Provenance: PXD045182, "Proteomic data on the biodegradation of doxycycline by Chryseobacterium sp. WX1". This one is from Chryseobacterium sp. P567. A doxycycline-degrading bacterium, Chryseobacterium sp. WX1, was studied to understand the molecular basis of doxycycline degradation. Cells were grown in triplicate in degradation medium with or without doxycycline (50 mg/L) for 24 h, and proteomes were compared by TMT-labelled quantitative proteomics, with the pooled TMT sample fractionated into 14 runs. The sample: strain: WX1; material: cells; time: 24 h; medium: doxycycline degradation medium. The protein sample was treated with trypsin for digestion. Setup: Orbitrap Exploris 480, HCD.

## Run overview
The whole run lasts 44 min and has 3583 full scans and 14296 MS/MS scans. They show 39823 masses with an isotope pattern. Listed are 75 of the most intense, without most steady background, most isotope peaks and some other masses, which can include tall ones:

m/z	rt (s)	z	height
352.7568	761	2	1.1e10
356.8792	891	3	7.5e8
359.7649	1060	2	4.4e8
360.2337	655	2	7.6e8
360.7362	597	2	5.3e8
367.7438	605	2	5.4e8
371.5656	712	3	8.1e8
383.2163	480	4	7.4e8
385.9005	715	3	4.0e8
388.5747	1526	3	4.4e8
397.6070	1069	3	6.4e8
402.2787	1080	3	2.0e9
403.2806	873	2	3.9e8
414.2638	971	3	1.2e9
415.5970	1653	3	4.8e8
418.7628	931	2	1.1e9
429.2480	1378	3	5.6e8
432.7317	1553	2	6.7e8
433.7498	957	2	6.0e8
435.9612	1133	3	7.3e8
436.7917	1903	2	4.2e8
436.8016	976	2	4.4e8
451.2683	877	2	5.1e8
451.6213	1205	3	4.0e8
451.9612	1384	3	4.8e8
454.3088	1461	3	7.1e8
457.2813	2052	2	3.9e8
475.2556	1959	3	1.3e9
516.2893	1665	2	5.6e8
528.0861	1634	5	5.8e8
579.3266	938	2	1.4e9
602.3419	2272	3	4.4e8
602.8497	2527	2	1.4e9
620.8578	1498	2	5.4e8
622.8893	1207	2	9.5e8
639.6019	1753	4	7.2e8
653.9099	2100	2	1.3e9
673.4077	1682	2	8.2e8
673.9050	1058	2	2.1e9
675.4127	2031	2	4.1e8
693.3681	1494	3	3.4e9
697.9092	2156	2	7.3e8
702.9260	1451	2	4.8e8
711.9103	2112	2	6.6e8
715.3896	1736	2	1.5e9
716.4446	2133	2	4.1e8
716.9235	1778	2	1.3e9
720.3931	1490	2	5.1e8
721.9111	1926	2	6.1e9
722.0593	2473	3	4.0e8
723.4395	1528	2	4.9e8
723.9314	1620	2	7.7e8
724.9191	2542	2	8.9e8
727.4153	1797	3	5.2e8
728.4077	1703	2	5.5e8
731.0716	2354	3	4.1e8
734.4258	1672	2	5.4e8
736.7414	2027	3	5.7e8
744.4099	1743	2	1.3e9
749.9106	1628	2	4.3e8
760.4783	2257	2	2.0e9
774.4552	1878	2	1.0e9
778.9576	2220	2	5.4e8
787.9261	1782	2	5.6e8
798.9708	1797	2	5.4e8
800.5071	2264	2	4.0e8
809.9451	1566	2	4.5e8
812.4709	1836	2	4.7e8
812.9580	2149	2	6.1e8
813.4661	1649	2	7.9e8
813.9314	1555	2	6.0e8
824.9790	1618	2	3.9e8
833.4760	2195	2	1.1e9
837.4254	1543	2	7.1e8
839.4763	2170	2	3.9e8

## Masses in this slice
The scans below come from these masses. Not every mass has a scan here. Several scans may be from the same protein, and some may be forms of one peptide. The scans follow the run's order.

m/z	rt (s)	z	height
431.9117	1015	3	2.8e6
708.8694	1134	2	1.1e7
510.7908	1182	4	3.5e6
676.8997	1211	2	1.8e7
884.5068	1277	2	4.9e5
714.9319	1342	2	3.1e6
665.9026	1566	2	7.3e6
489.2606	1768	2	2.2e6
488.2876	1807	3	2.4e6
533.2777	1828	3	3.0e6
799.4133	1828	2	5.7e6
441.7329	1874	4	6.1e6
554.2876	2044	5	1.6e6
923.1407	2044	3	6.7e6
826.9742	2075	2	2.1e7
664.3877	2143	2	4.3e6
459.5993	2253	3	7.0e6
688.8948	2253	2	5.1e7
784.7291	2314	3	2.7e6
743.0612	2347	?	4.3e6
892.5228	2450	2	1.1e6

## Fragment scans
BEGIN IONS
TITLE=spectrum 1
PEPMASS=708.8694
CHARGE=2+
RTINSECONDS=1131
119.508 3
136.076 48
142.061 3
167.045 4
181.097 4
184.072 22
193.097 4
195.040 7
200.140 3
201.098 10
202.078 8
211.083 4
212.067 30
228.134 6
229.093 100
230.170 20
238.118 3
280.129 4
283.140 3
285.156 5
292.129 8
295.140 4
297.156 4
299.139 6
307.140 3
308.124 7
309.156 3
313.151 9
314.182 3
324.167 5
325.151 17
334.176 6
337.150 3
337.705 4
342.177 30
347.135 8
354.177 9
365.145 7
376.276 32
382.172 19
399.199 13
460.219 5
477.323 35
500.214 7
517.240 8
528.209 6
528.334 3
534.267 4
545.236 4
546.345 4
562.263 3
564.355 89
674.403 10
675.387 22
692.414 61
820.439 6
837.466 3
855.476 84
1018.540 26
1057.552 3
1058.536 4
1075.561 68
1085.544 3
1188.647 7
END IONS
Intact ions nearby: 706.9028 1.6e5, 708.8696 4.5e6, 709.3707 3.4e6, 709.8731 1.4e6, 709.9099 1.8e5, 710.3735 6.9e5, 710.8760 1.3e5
Putative peptide: NNLGYYQSTK(tmt)
ID confidence: 99%
From: Alpha-2-macroglobulin domain-containing protein (EU348_02905, A0A411DIF3, Chryseobacterium indologenes)
Matched peaks:
| m/z | ion |
|---|---|
| 376.276 | y1 +K(tmt) |
| 477.323 | y2 +T |
| 564.355 | y3 +S |
| 692.414 | y4 +Q |
| 855.476 | y5 +Y |
| 1018.540 | y6 +Y |
| 1075.561 | y7 +G |
| 1188.647 | y8 +L |
| 229.093 | b2 +NN |
| 342.177 | b3 +L |
| 399.199 | b4 +G |
| 562.263 | b5 +Y |
| 546.345 | y3-H2O |
| 674.403 | y4-H2O |
| 675.387 | y4-NH3 |
| 837.466 | y5-H2O |
| 1057.552 | y7-H2O |
| 1058.536 | y7-NH3 |
| 211.083 | b2-H2O |
| 212.067 | b2-NH3 |
| 324.167 | b3-H2O |
| 325.151 | b3-NH3 |
| 382.172 | b4-NH3 |
| 545.236 | b5-NH3 |
| 201.098 | a2 |
| 314.182 | a3 |
| 534.267 | a5 |
| 200.140 | internal NL-CO |
| 228.134 | internal NL |
| 285.156 | internal NLG |
| 292.129 | internal YQ |
| 334.176 | internal LGY |
| 136.076 | imm. Y |
| 230.170 | tag ion |

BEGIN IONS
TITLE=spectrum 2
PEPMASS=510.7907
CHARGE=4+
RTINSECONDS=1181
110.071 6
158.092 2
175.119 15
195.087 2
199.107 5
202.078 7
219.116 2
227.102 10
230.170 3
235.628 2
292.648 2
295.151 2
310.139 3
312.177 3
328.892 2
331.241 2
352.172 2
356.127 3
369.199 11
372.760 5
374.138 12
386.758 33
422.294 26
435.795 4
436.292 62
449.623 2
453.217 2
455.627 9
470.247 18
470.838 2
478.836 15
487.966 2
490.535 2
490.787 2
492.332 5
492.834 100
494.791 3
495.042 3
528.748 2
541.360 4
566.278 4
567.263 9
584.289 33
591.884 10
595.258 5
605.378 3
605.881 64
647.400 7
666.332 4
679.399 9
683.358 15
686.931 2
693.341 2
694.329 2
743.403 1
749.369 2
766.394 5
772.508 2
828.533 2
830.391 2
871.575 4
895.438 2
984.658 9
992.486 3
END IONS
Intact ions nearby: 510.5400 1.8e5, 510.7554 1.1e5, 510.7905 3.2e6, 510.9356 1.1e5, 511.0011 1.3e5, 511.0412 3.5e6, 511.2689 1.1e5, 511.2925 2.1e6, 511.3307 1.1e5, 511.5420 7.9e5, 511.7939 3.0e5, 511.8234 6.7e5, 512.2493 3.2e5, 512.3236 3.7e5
Putative peptide: (tmt)-K(tmt)GQVLPEM(ox)VNTGHR
ID confidence: 99%
From: Cupin (EU348_09015, A0A411DLV4, Chryseobacterium indologenes)
Matched peaks:
| m/z | ion |
|---|---|
| 175.119 | y1 +R |
| 312.177 | y2 +H |
| 369.199 | y3 +G |
| 470.247 | y4 +T |
| 235.628 | y4^2 |
| 584.289 | y5 +N |
| 292.648 | y5^2 |
| 683.358 | y6 +V |
| 830.391 | y7 +M(ox) |
| 528.748 | y9^2 +PE |
| 772.508 | b3 +(tmt)-K(tmt)GQ |
| 386.758 | b3^2 |
| 871.575 | b4 +V |
| 436.292 | b4^2 |
| 984.658 | b5 +L |
| 492.834 | b5^2 |
| 541.360 | b6^2 +P |
| 605.881 | b7^2 +E |
| 679.399 | b8^2 +M(ox) |
| 158.092 | y1-NH3 |
| 295.151 | y2-NH3 |
| 352.172 | y3-NH3 |
| 453.217 | y4-NH3 |
| 566.278 | y5-H2O |
| 567.263 | y5-NH3 |
| 666.332 | y6-NH3 |
| 766.394 | y7-CH4SO |
| 895.438 | y8-CH4SO |
| 992.486 | y9-CH4SO |
| 494.791 | precursor-CH4SO^4 |
| 195.087 | internal GH |
| 199.107 | internal PE-CO |
| 227.102 | internal PE |
| 356.127 | internal PEM(ox)-H2O |
| 374.138 | internal PEM(ox) |
| 110.071 | imm. H |
| 230.170 | tag ion |
| 495.042 | precursor-CH4SO^4 isotope |

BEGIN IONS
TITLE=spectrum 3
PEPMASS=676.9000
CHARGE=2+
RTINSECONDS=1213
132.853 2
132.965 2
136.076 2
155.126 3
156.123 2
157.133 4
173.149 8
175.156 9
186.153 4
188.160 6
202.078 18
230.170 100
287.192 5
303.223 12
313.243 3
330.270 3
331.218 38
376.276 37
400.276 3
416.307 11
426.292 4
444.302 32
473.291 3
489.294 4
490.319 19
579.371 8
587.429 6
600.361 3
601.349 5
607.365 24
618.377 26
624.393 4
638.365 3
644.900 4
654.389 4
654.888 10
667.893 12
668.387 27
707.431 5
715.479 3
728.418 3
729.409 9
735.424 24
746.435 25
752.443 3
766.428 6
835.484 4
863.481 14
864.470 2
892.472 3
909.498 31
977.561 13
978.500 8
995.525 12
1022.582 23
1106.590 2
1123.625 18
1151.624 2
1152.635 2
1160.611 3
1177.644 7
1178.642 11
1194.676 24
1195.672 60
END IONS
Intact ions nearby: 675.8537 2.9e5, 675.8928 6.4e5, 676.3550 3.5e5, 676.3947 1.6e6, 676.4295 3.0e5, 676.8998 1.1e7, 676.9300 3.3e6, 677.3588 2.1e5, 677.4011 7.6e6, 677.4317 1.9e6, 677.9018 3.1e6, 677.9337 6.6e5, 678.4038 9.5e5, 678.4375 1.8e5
Putative peptide: (tmt)-TIYQQNK(tmt)
ID confidence: 95%
From: Conjugative transposon protein TraN (traN, A0AAJ1R1G9, Chryseobacterium gambrini)
Matched peaks:
| m/z | ion |
|---|---|
| 376.276 | y1 +K(tmt) |
| 490.319 | y2 +N |
| 618.377 | y3 +Q |
| 746.435 | y4 +Q |
| 909.498 | y5 +Y |
| 1022.582 | y6 +I |
| 331.218 | b1 +(tmt)-T |
| 444.302 | b2 +I |
| 607.365 | b3 +Y |
| 735.424 | b4 +Q |
| 863.481 | b5 +Q |
| 473.291 | y2-NH3 |
| 601.349 | y3-NH3 |
| 729.409 | y4-NH3 |
| 892.472 | y5-NH3 |
| 426.292 | b2-H2O |
| 303.223 | a1 |
| 416.307 | a2 |
| 579.371 | a3 |
| 707.431 | a4 |
| 835.484 | a5 |
| 667.893 | precursor-H2O^2 |
| 668.387 | precursor-NH3^2 |
| 136.076 | imm. Y |
| 230.170 | tag ion |

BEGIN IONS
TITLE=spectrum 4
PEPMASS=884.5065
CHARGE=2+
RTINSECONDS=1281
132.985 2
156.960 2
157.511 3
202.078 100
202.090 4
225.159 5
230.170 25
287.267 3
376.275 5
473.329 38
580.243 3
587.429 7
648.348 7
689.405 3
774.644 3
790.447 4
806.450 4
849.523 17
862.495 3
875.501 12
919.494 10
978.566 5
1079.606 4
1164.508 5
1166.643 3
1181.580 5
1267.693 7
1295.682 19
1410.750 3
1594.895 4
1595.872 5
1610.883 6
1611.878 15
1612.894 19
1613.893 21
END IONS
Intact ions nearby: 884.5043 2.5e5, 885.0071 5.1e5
Putative peptide: (tmt)-K(tmt)FDETSEPK(tmt)
ID confidence: 95%
From: 3'-phosphoesterase (EG352_12615, A0AAD0YX46, Chryseobacterium indologenes)
Matched peaks:
| m/z | ion |
|---|---|
| 376.275 | y1 +K(tmt) |
| 473.329 | y2 +P |
| 689.405 | y4 +SE |
| 790.447 | y5 +T |
| 919.494 | y6 +E |
| 1181.580 | y8 +FD |
| 587.429 | b1 +(tmt)-K(tmt) |
| 849.523 | b3 +FD |
| 978.566 | b4 +E |
| 1079.606 | b5 +T |
| 1166.643 | b6 +S |
| 1295.682 | b7 +E |
| 648.348 | b7^2 |
| 1267.693 | a7 |
| 875.501 | precursor-H2O^2 |
| 230.170 | tag ion |

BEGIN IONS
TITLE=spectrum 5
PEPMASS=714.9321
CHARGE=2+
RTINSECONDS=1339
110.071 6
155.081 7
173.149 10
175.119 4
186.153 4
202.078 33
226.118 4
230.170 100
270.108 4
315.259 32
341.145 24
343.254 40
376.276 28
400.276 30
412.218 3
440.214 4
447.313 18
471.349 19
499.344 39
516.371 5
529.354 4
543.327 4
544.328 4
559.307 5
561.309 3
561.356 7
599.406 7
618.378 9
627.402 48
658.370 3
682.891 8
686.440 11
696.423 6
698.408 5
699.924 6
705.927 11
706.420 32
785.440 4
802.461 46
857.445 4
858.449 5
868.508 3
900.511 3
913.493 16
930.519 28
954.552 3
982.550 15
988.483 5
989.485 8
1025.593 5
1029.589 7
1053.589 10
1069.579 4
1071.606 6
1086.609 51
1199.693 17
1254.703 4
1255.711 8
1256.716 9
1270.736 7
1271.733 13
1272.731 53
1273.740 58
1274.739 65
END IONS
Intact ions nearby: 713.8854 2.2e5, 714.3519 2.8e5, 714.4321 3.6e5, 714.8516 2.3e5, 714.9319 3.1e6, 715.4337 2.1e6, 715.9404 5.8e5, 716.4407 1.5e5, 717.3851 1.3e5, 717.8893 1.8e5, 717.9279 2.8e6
Putative peptide: (tmt)-IGVQSPGNAK(tmt)
ID confidence: 99%
From: TonB-dependent siderophore receptor (EU348_19685, A0A411DSC4, Chryseobacterium indologenes)
Matched peaks:
| m/z | ion |
|---|---|
| 376.276 | y1 +K(tmt) |
| 447.313 | y2 +A |
| 561.356 | y3 +N |
| 618.378 | y4 +G |
| 802.461 | y6 +SP |
| 930.519 | y7 +Q |
| 1029.589 | y8 +V |
| 1086.609 | y9 +G |
| 343.254 | b1 +(tmt)-I |
| 400.276 | b2 +G |
| 499.344 | b3 +V |
| 627.402 | b4 +Q |
| 868.508 | b7 +SPG |
| 982.550 | b8 +N |
| 1053.589 | b9 +A |
| 544.328 | y3-NH3 |
| 698.408 | y5-NH3 |
| 785.440 | y6-NH3 |
| 913.493 | y7-NH3 |
| 1069.579 | y9-NH3 |
| 696.423 | b5-H2O |
| 315.259 | a1 |
| 471.349 | a3 |
| 599.406 | a4 |
| 954.552 | a8 |
| 1025.593 | a9 |
| 705.927 | precursor-H2O^2 |
| 706.420 | precursor-NH3^2 |
| 155.081 | internal PG |
| 412.218 | internal VQSP |
| 230.170 | tag ion |

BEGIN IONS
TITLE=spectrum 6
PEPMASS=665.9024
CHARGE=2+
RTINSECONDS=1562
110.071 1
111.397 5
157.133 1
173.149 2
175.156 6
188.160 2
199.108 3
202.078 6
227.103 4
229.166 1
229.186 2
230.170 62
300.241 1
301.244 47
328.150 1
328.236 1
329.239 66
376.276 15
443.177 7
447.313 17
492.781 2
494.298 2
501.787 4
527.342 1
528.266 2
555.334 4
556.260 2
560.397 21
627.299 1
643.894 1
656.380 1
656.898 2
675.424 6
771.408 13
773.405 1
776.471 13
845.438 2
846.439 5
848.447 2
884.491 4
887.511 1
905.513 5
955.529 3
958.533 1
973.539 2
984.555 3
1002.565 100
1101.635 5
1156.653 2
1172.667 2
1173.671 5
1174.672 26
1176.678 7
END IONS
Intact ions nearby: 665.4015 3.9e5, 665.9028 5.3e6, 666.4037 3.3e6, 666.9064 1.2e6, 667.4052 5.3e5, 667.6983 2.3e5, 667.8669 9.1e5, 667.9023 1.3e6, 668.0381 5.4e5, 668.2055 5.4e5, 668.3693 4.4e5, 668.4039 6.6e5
Putative peptide: (tmt)-VPETDIAK(tmt)
ID confidence: 99%
From: acetyl-CoA C-acyltransferase (AOB46_11045, A0A0N0ZWS6, Chryseobacterium indologenes)
Matched peaks:
| m/z | ion |
|---|---|
| 376.276 | y1 +K(tmt) |
| 447.313 | y2 +A |
| 560.397 | y3 +I |
| 675.424 | y4 +D |
| 776.471 | y5 +T |
| 905.513 | y6 +E |
| 1002.565 | y7 +P |
| 501.787 | y7^2 |
| 329.239 | b1 +(tmt)-V |
| 555.334 | b3 +PE |
| 656.380 | b4 +T |
| 771.408 | b5 +D |
| 884.491 | b6 +I |
| 955.529 | b7 +A |
| 887.511 | y6-H2O |
| 984.555 | y7-H2O |
| 492.781 | y7-H2O^2 |
| 301.244 | a1 |
| 527.342 | a3 |
| 656.898 | precursor-H2O^2 |
| 199.108 | internal PE-CO |
| 227.103 | internal PE |
| 328.150 | internal PET |
| 443.177 | internal PETD |
| 556.260 | internal PETDI |
| 627.299 | internal PETDIA |
| 230.170 | tag ion |

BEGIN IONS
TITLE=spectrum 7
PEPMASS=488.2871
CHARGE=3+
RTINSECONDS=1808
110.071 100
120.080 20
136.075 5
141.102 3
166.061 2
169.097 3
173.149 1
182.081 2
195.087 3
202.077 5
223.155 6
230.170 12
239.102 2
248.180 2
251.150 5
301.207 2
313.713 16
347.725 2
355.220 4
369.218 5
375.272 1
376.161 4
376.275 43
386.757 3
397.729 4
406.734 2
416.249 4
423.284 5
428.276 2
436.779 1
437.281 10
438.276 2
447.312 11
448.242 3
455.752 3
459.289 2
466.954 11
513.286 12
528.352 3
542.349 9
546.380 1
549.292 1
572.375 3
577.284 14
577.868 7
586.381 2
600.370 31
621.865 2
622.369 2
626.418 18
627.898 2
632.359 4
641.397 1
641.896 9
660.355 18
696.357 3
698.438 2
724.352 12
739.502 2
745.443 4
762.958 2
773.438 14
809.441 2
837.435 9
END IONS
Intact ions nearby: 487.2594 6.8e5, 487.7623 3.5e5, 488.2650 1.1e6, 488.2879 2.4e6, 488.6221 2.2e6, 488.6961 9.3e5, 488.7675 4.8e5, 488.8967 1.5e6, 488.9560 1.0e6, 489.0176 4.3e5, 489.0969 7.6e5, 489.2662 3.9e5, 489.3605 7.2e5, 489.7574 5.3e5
Putative peptide: (tmt)-AM(ox)EFIHIK(tmt)
ID confidence: 70%
From: Alpha-2-macroglobulin domain-containing protein (EU348_02905, A0A411DIF3, Chryseobacterium indologenes), if the peptide is right
Matched peaks:
| m/z | ion |
|---|---|
| 376.275 | y1 +K(tmt) |
| 626.418 | y3 +HI |
| 313.713 | y3^2 |
| 739.502 | y4 +I |
| 301.207 | b1 +(tmt)-A |
| 448.242 | b2 +M(ox) |
| 577.284 | b3 +E |
| 724.352 | b4 +F |
| 837.435 | b5 +I |
| 513.286 | b3-CH4SO |
| 660.355 | b4-CH4SO |
| 773.438 | b5-CH4SO |
| 549.292 | a3 |
| 696.357 | a4 |
| 809.441 | a5 |
| 466.954 | precursor-CH4SO^3 |
| 223.155 | internal IH-CO |
| 251.150 | internal IH |
| 110.071 | imm. H |
| 120.080 | imm. F |
| 230.170 | tag ion |

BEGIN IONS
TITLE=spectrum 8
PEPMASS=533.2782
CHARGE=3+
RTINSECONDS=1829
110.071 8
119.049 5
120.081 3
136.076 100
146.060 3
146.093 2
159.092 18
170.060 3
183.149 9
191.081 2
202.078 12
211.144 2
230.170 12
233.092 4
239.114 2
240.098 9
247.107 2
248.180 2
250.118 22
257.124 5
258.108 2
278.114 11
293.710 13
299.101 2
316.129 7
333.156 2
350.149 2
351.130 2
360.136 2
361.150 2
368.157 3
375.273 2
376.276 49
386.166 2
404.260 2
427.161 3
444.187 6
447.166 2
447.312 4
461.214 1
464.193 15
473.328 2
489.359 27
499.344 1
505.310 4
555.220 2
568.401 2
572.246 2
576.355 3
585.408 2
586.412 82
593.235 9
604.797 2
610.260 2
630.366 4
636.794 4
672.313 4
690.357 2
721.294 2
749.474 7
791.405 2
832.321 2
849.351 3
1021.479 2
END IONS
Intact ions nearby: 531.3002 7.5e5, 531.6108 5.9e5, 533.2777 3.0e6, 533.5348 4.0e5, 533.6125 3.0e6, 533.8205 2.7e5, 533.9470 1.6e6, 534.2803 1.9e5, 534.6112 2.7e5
Putative peptide: NYWEQQYPLK(tmt)
ID confidence: 99%
From: Alpha-2-macroglobulin domain-containing protein (EU348_02905, A0A411DIF3, Chryseobacterium indologenes)
Matched peaks:
| m/z | ion |
|---|---|
| 376.276 | y1 +K(tmt) |
| 489.359 | y2 +L |
| 586.412 | y3 +P |
| 293.710 | y3^2 |
| 749.474 | y4 +Y |
| 278.114 | b2 +NY |
| 464.193 | b3 +W |
| 593.235 | b4 +E |
| 721.294 | b5 +Q |
| 849.351 | b6 +Q |
| 568.401 | y3-H2O |
| 447.166 | b3-NH3 |
| 832.321 | b6-NH3 |
| 250.118 | a2 |
| 183.149 | internal PL-CO |
| 211.144 | internal PL |
| 240.098 | internal EQ-H2O |
| 257.124 | internal QQ |
| 258.108 | internal EQ |
| 316.129 | internal WE |
| 350.149 | internal YW |
| 368.157 | internal EQQ-H2O |
| 386.166 | internal EQQ |
| 444.187 | internal WEQ |
| 572.246 | internal WEQQ |
| 136.076 | imm. Y |
| 159.092 | imm. W |
| 230.170 | tag ion |

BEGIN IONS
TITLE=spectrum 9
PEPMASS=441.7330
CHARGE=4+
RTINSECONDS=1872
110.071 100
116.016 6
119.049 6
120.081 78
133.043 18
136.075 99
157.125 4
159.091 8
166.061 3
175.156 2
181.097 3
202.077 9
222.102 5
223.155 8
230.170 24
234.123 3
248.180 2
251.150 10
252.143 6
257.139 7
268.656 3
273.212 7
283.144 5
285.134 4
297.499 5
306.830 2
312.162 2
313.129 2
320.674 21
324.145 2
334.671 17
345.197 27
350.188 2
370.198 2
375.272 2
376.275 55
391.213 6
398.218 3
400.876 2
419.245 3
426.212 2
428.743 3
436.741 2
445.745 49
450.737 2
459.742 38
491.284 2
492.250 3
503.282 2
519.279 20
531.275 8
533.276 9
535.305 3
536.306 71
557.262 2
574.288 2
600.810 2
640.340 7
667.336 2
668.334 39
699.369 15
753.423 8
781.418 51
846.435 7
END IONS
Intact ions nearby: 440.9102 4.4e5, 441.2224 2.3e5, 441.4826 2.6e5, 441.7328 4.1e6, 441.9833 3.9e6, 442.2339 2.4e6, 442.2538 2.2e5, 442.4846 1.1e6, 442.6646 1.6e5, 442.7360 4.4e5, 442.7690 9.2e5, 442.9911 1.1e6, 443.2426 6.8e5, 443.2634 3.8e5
Putative peptide: (tmt)-DWHLHFYC(cam)K(tmt)
ID confidence: 98%
From: Transcriptional regulator (EU348_12630, A0A411DNN9, Chryseobacterium indologenes)
Matched peaks:
| m/z | ion |
|---|---|
| 376.275 | y1 +K(tmt) |
| 536.306 | y2 +C(cam) |
| 268.656 | y2^2 |
| 699.369 | y3 +Y |
| 350.188 | y3^2 |
| 846.435 | y4 +F |
| 492.250 | y5^2 +H |
| 345.197 | b1 +(tmt)-D |
| 531.275 | b2 +W |
| 668.334 | b3 +H |
| 334.671 | b3^2 |
| 781.418 | b4 +L |
| 391.213 | b4^2 |
| 459.742 | b5^2 +H |
| 306.830 | b5^3 |
| 533.276 | b6^2 +F |
| 519.279 | y2-NH3 |
| 450.737 | b5-H2O^2 |
| 503.282 | a2 |
| 640.340 | a3 |
| 753.423 | a4 |
| 223.155 | internal HL-CO |
| 251.150 | internal HL |
| 257.139 | internal HF-CO |
| 285.134 | internal HF |
| 324.145 | internal WH |
| 398.218 | internal LHF |
| 574.288 | internal WHLH |
| 110.071 | imm. H |
| 120.081 | imm. F |
| 133.043 | imm. C(cam) |
| 136.075 | imm. Y |
| 159.091 | imm. W |
| 230.170 | tag ion |

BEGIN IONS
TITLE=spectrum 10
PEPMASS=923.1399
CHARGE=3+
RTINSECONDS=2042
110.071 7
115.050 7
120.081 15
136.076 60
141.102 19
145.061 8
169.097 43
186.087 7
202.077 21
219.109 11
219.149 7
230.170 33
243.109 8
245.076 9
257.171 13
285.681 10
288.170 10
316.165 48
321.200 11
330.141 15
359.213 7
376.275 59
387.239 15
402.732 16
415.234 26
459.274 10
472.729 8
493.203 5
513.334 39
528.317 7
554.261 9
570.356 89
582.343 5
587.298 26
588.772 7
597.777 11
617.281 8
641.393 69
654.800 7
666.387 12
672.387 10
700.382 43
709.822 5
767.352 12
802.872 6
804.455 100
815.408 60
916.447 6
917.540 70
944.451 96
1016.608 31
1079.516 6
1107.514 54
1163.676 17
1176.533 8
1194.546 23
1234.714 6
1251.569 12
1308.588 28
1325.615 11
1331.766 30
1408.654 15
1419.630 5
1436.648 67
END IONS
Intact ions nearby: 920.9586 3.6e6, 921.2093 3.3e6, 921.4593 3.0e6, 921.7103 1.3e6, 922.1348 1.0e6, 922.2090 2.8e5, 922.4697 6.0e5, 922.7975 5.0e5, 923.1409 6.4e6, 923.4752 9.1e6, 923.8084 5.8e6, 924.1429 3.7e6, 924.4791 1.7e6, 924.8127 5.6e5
Putative peptide: (tmt)-ENNIDEYSGGQPAFVIYAGHK(tmt)
ID confidence: 99%
From: TIR domain-containing protein (SAMN05421785_101667, A0A1N7KQS3, Chryseobacterium gambrini)
Matched peaks:
| m/z | ion |
|---|---|
| 376.275 | y1 +K(tmt) |
| 513.334 | y2 +H |
| 257.171 | y2^2 |
| 570.356 | y3 +G |
| 285.681 | y3^2 |
| 641.393 | y4 +A |
| 321.200 | y4^2 |
| 804.455 | y5 +Y |
| 402.732 | y5^2 |
| 917.540 | y6 +I |
| 459.274 | y6^2 |
| 1016.608 | y7 +V |
| 1163.676 | y8 +F |
| 582.343 | y8^2 |
| 1234.714 | y9 +A |
| 1331.766 | y10 +P |
| 666.387 | y10^2 |
| 359.213 | b1 +(tmt)-E |
| 587.298 | b3 +NN |
| 700.382 | b4 +I |
| 815.408 | b5 +D |
| 944.451 | b6 +E |
| 1107.514 | b7 +Y |
| 1194.546 | b8 +S |
| 1251.569 | b9 +G |
| 1308.588 | b10 +G |
| 1436.648 | b11 +Q |
| 1176.533 | b8-H2O |
| 1419.630 | b11-NH3 |
| 672.387 | a4 |
| 1079.516 | a7 |
| 1408.654 | a11 |
| 115.050 | internal GG |
| 141.102 | internal PA-CO |
| 145.061 | internal SG |
| 169.097 | internal PA |
| 186.087 | internal GQ |
| 243.109 | internal GGQ |
| 245.076 | internal DE |
| 316.165 | internal PAF |
| 330.141 | internal SGGQ |
| 415.234 | internal PAFV |
| 528.317 | internal PAFVI |
| 110.071 | imm. H |
| 120.081 | imm. F |
| 136.076 | imm. Y |
| 230.170 | tag ion |

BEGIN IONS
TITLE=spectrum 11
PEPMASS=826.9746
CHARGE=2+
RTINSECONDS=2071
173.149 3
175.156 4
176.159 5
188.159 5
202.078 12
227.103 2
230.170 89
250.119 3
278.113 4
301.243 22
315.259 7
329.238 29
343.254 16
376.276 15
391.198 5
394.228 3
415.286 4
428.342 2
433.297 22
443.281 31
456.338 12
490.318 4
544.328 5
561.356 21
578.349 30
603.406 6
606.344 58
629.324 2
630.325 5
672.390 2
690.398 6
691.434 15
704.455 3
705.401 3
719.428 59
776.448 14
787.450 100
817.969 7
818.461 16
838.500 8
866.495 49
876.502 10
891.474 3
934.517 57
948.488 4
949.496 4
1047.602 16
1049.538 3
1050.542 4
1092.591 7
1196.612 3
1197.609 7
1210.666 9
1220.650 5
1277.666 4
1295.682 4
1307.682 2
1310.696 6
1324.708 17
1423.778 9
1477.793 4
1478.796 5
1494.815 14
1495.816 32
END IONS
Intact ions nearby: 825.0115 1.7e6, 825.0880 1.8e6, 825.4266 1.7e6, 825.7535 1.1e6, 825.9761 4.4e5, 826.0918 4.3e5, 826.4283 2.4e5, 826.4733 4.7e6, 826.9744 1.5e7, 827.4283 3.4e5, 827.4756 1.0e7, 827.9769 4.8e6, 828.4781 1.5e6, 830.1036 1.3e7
Putative peptide: (tmt)-VNYIFPEQGK(tmt)
ID confidence: 99%
From: a variant or close relative of 3',5'-cyclic-nucleotide phosphodiesterase (EU348_07400, A0A411DKX1, Chryseobacterium indologenes)
Matched peaks:
| m/z | ion |
|---|---|
| 376.276 | y1 +K(tmt) |
| 433.297 | y2 +G |
| 561.356 | y3 +Q |
| 690.398 | y4 +E |
| 787.450 | y5 +P |
| 394.228 | y5^2 |
| 934.517 | y6 +F |
| 1047.602 | y7 +I |
| 1210.666 | y8 +Y |
| 1324.708 | y9 +N |
| 329.238 | b1 +(tmt)-V |
| 443.281 | b2 +N |
| 606.344 | b3 +Y |
| 719.428 | b4 +I |
| 866.495 | b5 +F |
| 1092.591 | b7 +PE |
| 1220.650 | b8 +Q |
| 1277.666 | b9 +G |
| 544.328 | y3-NH3 |
| 672.390 | y4-H2O |
| 1307.682 | y9-NH3 |
| 301.243 | a1 |
| 415.286 | a2 |
| 578.349 | a3 |
| 691.434 | a4 |
| 838.500 | a5 |
| 817.969 | precursor-H2O^2 |
| 818.461 | precursor-NH3^2 |
| 227.103 | internal PE |
| 250.119 | internal NY-CO |
| 278.113 | internal NY |
| 391.198 | internal NYI |
| 230.170 | tag ion |

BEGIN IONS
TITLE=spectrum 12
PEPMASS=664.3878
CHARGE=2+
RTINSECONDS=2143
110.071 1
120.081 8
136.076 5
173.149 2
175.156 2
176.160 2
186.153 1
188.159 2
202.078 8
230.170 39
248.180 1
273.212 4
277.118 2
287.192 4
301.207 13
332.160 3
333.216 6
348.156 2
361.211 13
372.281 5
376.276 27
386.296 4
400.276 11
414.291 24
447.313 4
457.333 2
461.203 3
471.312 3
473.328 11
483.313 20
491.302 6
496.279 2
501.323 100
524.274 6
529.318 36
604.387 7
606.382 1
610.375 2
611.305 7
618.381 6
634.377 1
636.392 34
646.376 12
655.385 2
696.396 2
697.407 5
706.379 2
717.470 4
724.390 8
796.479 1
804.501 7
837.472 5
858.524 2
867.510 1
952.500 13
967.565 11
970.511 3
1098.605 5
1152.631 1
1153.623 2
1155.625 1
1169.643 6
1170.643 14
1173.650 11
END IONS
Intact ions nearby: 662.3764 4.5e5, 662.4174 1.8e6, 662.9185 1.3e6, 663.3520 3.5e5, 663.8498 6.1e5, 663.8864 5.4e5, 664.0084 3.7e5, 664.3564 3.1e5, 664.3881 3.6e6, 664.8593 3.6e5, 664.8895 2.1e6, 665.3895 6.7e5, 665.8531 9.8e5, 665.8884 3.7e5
Putative peptide: (tmt)-MYSLLDK(tmt)
ID confidence: 90%
From: Patatin (EU348_21350, A0A411DT57, Chryseobacterium indologenes)
Matched peaks:
| m/z | ion |
|---|---|
| 376.276 | y1 +K(tmt) |
| 491.302 | y2 +D |
| 604.387 | y3 +L |
| 717.470 | y4 +L |
| 804.501 | y5 +S |
| 967.565 | y6 +Y |
| 361.211 | b1 +(tmt)-M |
| 524.274 | b2 +Y |
| 611.305 | b3 +S |
| 724.390 | b4 +L |
| 837.472 | b5 +L |
| 952.500 | b6 +D |
| 706.379 | b4-H2O |
| 333.216 | a1 |
| 496.279 | a2 |
| 696.396 | a4 |
| 655.385 | precursor-H2O^2 |
| 136.076 | imm. Y |
| 230.170 | tag ion |

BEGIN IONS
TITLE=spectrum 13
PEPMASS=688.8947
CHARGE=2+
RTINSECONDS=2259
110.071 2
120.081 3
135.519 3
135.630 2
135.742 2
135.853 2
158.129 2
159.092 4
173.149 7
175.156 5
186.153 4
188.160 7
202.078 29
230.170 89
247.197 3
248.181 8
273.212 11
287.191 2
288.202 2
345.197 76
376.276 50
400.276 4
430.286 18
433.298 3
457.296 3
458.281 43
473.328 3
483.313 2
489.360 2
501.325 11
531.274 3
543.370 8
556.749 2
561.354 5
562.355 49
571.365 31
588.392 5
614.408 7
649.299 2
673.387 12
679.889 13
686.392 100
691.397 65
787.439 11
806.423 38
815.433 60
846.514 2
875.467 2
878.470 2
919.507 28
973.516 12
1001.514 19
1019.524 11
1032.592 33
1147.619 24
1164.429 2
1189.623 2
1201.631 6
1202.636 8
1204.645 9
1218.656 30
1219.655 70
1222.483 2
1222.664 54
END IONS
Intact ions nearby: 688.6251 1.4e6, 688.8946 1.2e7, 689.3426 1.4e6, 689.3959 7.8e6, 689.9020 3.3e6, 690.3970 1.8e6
Putative peptide: (tmt)-DLLDEWK(tmt)
ID confidence: 99%
From: Acyl-ACP desaturase (EG352_01820, A0A1Z3W039, Chryseobacterium indologenes)
Matched peaks:
| m/z | ion |
|---|---|
| 376.276 | y1 +K(tmt) |
| 562.355 | y2 +W |
| 691.397 | y3 +E |
| 806.423 | y4 +D |
| 919.507 | y5 +L |
| 1032.592 | y6 +L |
| 345.197 | b1 +(tmt)-D |
| 458.281 | b2 +L |
| 571.365 | b3 +L |
| 686.392 | b4 +D |
| 815.433 | b5 +E |
| 1001.514 | b6 +W |
| 673.387 | y3-H2O |
| 430.286 | a2 |
| 543.370 | a3 |
| 787.439 | a5 |
| 973.516 | a6 |
| 679.889 | precursor-H2O^2 |
| 159.092 | imm. W |
| 230.170 | tag ion |

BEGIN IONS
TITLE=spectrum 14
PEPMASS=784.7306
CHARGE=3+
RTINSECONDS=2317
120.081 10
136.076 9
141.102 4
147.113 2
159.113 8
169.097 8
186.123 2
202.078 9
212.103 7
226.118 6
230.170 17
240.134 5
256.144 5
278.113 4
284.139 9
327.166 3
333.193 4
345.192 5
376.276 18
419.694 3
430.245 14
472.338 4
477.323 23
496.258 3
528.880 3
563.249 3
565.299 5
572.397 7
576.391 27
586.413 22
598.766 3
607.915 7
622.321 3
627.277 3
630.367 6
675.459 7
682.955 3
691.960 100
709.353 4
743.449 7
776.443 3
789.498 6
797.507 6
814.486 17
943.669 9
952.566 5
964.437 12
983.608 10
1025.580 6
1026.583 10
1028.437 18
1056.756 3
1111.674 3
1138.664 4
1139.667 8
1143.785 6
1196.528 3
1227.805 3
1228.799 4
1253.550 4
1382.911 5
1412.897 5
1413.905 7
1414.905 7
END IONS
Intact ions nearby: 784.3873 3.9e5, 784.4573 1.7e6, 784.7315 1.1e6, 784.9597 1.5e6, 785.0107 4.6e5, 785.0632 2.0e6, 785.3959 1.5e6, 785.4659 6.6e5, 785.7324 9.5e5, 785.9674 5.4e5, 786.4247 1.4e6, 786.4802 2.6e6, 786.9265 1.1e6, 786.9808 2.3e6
Putative peptide: (tmt)-GFMGSM(ox)GDPAGFYNVVTK(tmt)
ID confidence: 99%
From: TonB-dependent siderophore receptor (EU348_19685, A0A411DSC4, Chryseobacterium indologenes)
Matched peaks:
| m/z | ion |
|---|---|
| 376.276 | y1 +K(tmt) |
| 477.323 | y2 +T |
| 576.391 | y3 +V |
| 675.459 | y4 +V |
| 789.498 | y5 +N |
| 952.566 | y6 +Y |
| 565.299 | b3 +(tmt)-GFM |
| 622.321 | b4 +G |
| 709.353 | b5 +S |
| 1028.437 | b8 +M(ox)GD |
| 1196.528 | b10 +PA |
| 1253.550 | b11 +G |
| 964.437 | b8-CH4SO |
| 226.118 | internal PAG |
| 120.081 | imm. F |
| 136.076 | imm. Y |
| 230.170 | tag ion |

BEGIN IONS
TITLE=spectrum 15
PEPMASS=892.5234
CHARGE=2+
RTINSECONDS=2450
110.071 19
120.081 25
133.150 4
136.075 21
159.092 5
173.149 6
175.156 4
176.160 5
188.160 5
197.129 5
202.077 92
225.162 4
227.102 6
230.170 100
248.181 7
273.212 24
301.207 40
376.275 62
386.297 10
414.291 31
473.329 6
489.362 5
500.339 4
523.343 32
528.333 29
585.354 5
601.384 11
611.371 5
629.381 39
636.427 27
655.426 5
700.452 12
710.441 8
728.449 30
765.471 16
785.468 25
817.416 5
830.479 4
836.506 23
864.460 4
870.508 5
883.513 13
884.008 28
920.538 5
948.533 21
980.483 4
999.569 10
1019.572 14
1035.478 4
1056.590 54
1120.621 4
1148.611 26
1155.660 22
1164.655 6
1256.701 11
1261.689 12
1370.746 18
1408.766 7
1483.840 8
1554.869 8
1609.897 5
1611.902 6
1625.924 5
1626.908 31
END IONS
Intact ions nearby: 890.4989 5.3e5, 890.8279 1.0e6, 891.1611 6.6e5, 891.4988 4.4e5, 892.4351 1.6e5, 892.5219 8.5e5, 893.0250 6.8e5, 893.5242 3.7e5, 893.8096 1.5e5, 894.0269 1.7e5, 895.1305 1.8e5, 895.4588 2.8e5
Putative peptide: (tmt)-ALNTVGYAELFK(tmt)
ID confidence: 99%
From: tRNA dimethylallyltransferase (miaA, A0A411DK95, Chryseobacterium indologenes)
Matched peaks:
| m/z | ion |
|---|---|
| 376.275 | y1 +K(tmt) |
| 523.343 | y2 +F |
| 636.427 | y3 +L |
| 765.471 | y4 +E |
| 836.506 | y5 +A |
| 999.569 | y6 +Y |
| 1056.590 | y7 +G |
| 1155.660 | y8 +V |
| 1256.701 | y9 +T |
| 1370.746 | y10 +N |
| 1483.840 | y11 +L |
| 301.207 | b1 +(tmt)-A |
| 414.291 | b2 +L |
| 528.333 | b3 +N |
| 629.381 | b4 +T |
| 728.449 | b5 +V |
| 785.468 | b6 +G |
| 948.533 | b7 +Y |
| 1019.572 | b8 +A |
| 1148.611 | b9 +E |
| 1261.689 | b10 +L |
| 1408.766 | b11 +F |
| 611.371 | b4-H2O |
| 710.441 | b5-H2O |
| 273.212 | a1 |
| 386.297 | a2 |
| 500.339 | a3 |
| 601.384 | a4 |
| 700.452 | a5 |
| 920.538 | a7 |
| 1120.621 | a9 |
| 883.513 | precursor-H2O^2 |
| 884.008 | precursor-NH3^2 |
| 120.081 | imm. F |
| 136.075 | imm. Y |
| 230.170 | tag ion |

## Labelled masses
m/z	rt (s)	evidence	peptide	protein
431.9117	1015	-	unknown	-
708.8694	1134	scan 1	NNLGYYQSTK(tmt)	Alpha-2-macroglobulin domain-containing protein (A0A411DIF3)
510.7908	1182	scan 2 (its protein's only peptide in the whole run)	(tmt)-K(tmt)GQVLPEM(ox)VNTGHR	Cupin (A0A411DLV4) (rests on one peptide)
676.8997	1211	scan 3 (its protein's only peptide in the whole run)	(tmt)-TIYQQNK(tmt)	traN (rests on one peptide)
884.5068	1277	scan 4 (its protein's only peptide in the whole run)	(tmt)-K(tmt)FDETSEPK(tmt)	3'-phosphoesterase (A0AAD0YX46) (rests on one peptide)
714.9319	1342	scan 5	(tmt)-IGVQSPGNAK(tmt)	TonB-dependent siderophore receptor (A0A411DSC4)
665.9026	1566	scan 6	(tmt)-VPETDIAK(tmt)	acetyl-CoA C-acyltransferase (A0A0N0ZWS6)
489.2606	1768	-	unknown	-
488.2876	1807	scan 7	(tmt)-AM(ox)EFIHIK(tmt) (uncertain)	Alpha-2-macroglobulin domain-containing protein (A0A411DIF3), if the peptide is right
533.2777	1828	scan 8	NYWEQQYPLK(tmt)	Alpha-2-macroglobulin domain-containing protein (A0A411DIF3)
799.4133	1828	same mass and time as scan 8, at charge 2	NYWEQQYPLK(tmt)	Alpha-2-macroglobulin domain-containing protein (A0A411DIF3)
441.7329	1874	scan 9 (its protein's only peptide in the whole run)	(tmt)-DWHLHFYC(cam)K(tmt)	Transcriptional regulator (A0A411DNN9) (rests on one peptide)
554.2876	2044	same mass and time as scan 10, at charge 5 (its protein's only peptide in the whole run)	(tmt)-ENNIDEYSGGQPAFVIYAGHK(tmt)	TIR domain-containing protein (A0A1N7KQS3) (rests on one peptide)
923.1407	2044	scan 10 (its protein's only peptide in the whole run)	(tmt)-ENNIDEYSGGQPAFVIYAGHK(tmt)	TIR domain-containing protein (A0A1N7KQS3) (rests on one peptide)
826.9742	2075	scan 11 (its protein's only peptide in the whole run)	(tmt)-VNYIFPEQGK(tmt)	a variant or close relative of 3',5'-cyclic-nucleotide phosphodiesterase (A0A411DKX1) (rests on one peptide)
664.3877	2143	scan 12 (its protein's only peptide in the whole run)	(tmt)-MYSLLDK(tmt)	Patatin (A0A411DT57) (rests on one peptide)
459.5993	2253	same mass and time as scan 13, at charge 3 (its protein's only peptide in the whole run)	(tmt)-DLLDEWK(tmt)	Acyl-ACP desaturase (A0A1Z3W039) (rests on one peptide)
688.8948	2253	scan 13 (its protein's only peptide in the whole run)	(tmt)-DLLDEWK(tmt)	Acyl-ACP desaturase (A0A1Z3W039) (rests on one peptide)
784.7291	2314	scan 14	(tmt)-GFMGSM(ox)GDPAGFYNVVTK(tmt)	TonB-dependent siderophore receptor (A0A411DSC4)
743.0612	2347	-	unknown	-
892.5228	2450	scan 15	(tmt)-ALNTVGYAELFK(tmt)	miaA

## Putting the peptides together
- Scans 1 and 8: 2 peptides of Alpha-2-macroglobulin domain-containing protein (EU348_02905, A0A411DIF3, Chryseobacterium indologenes). These scans cover residues 1620-1629 and 1910-1919 of its 1977 residues. Scan 7 may belong here too.
- Scans 5 and 14: 2 peptides of TonB-dependent siderophore receptor (EU348_19685, A0A411DSC4, Chryseobacterium indologenes). These scans cover residues 145-162 and 604-613 of its 718 residues.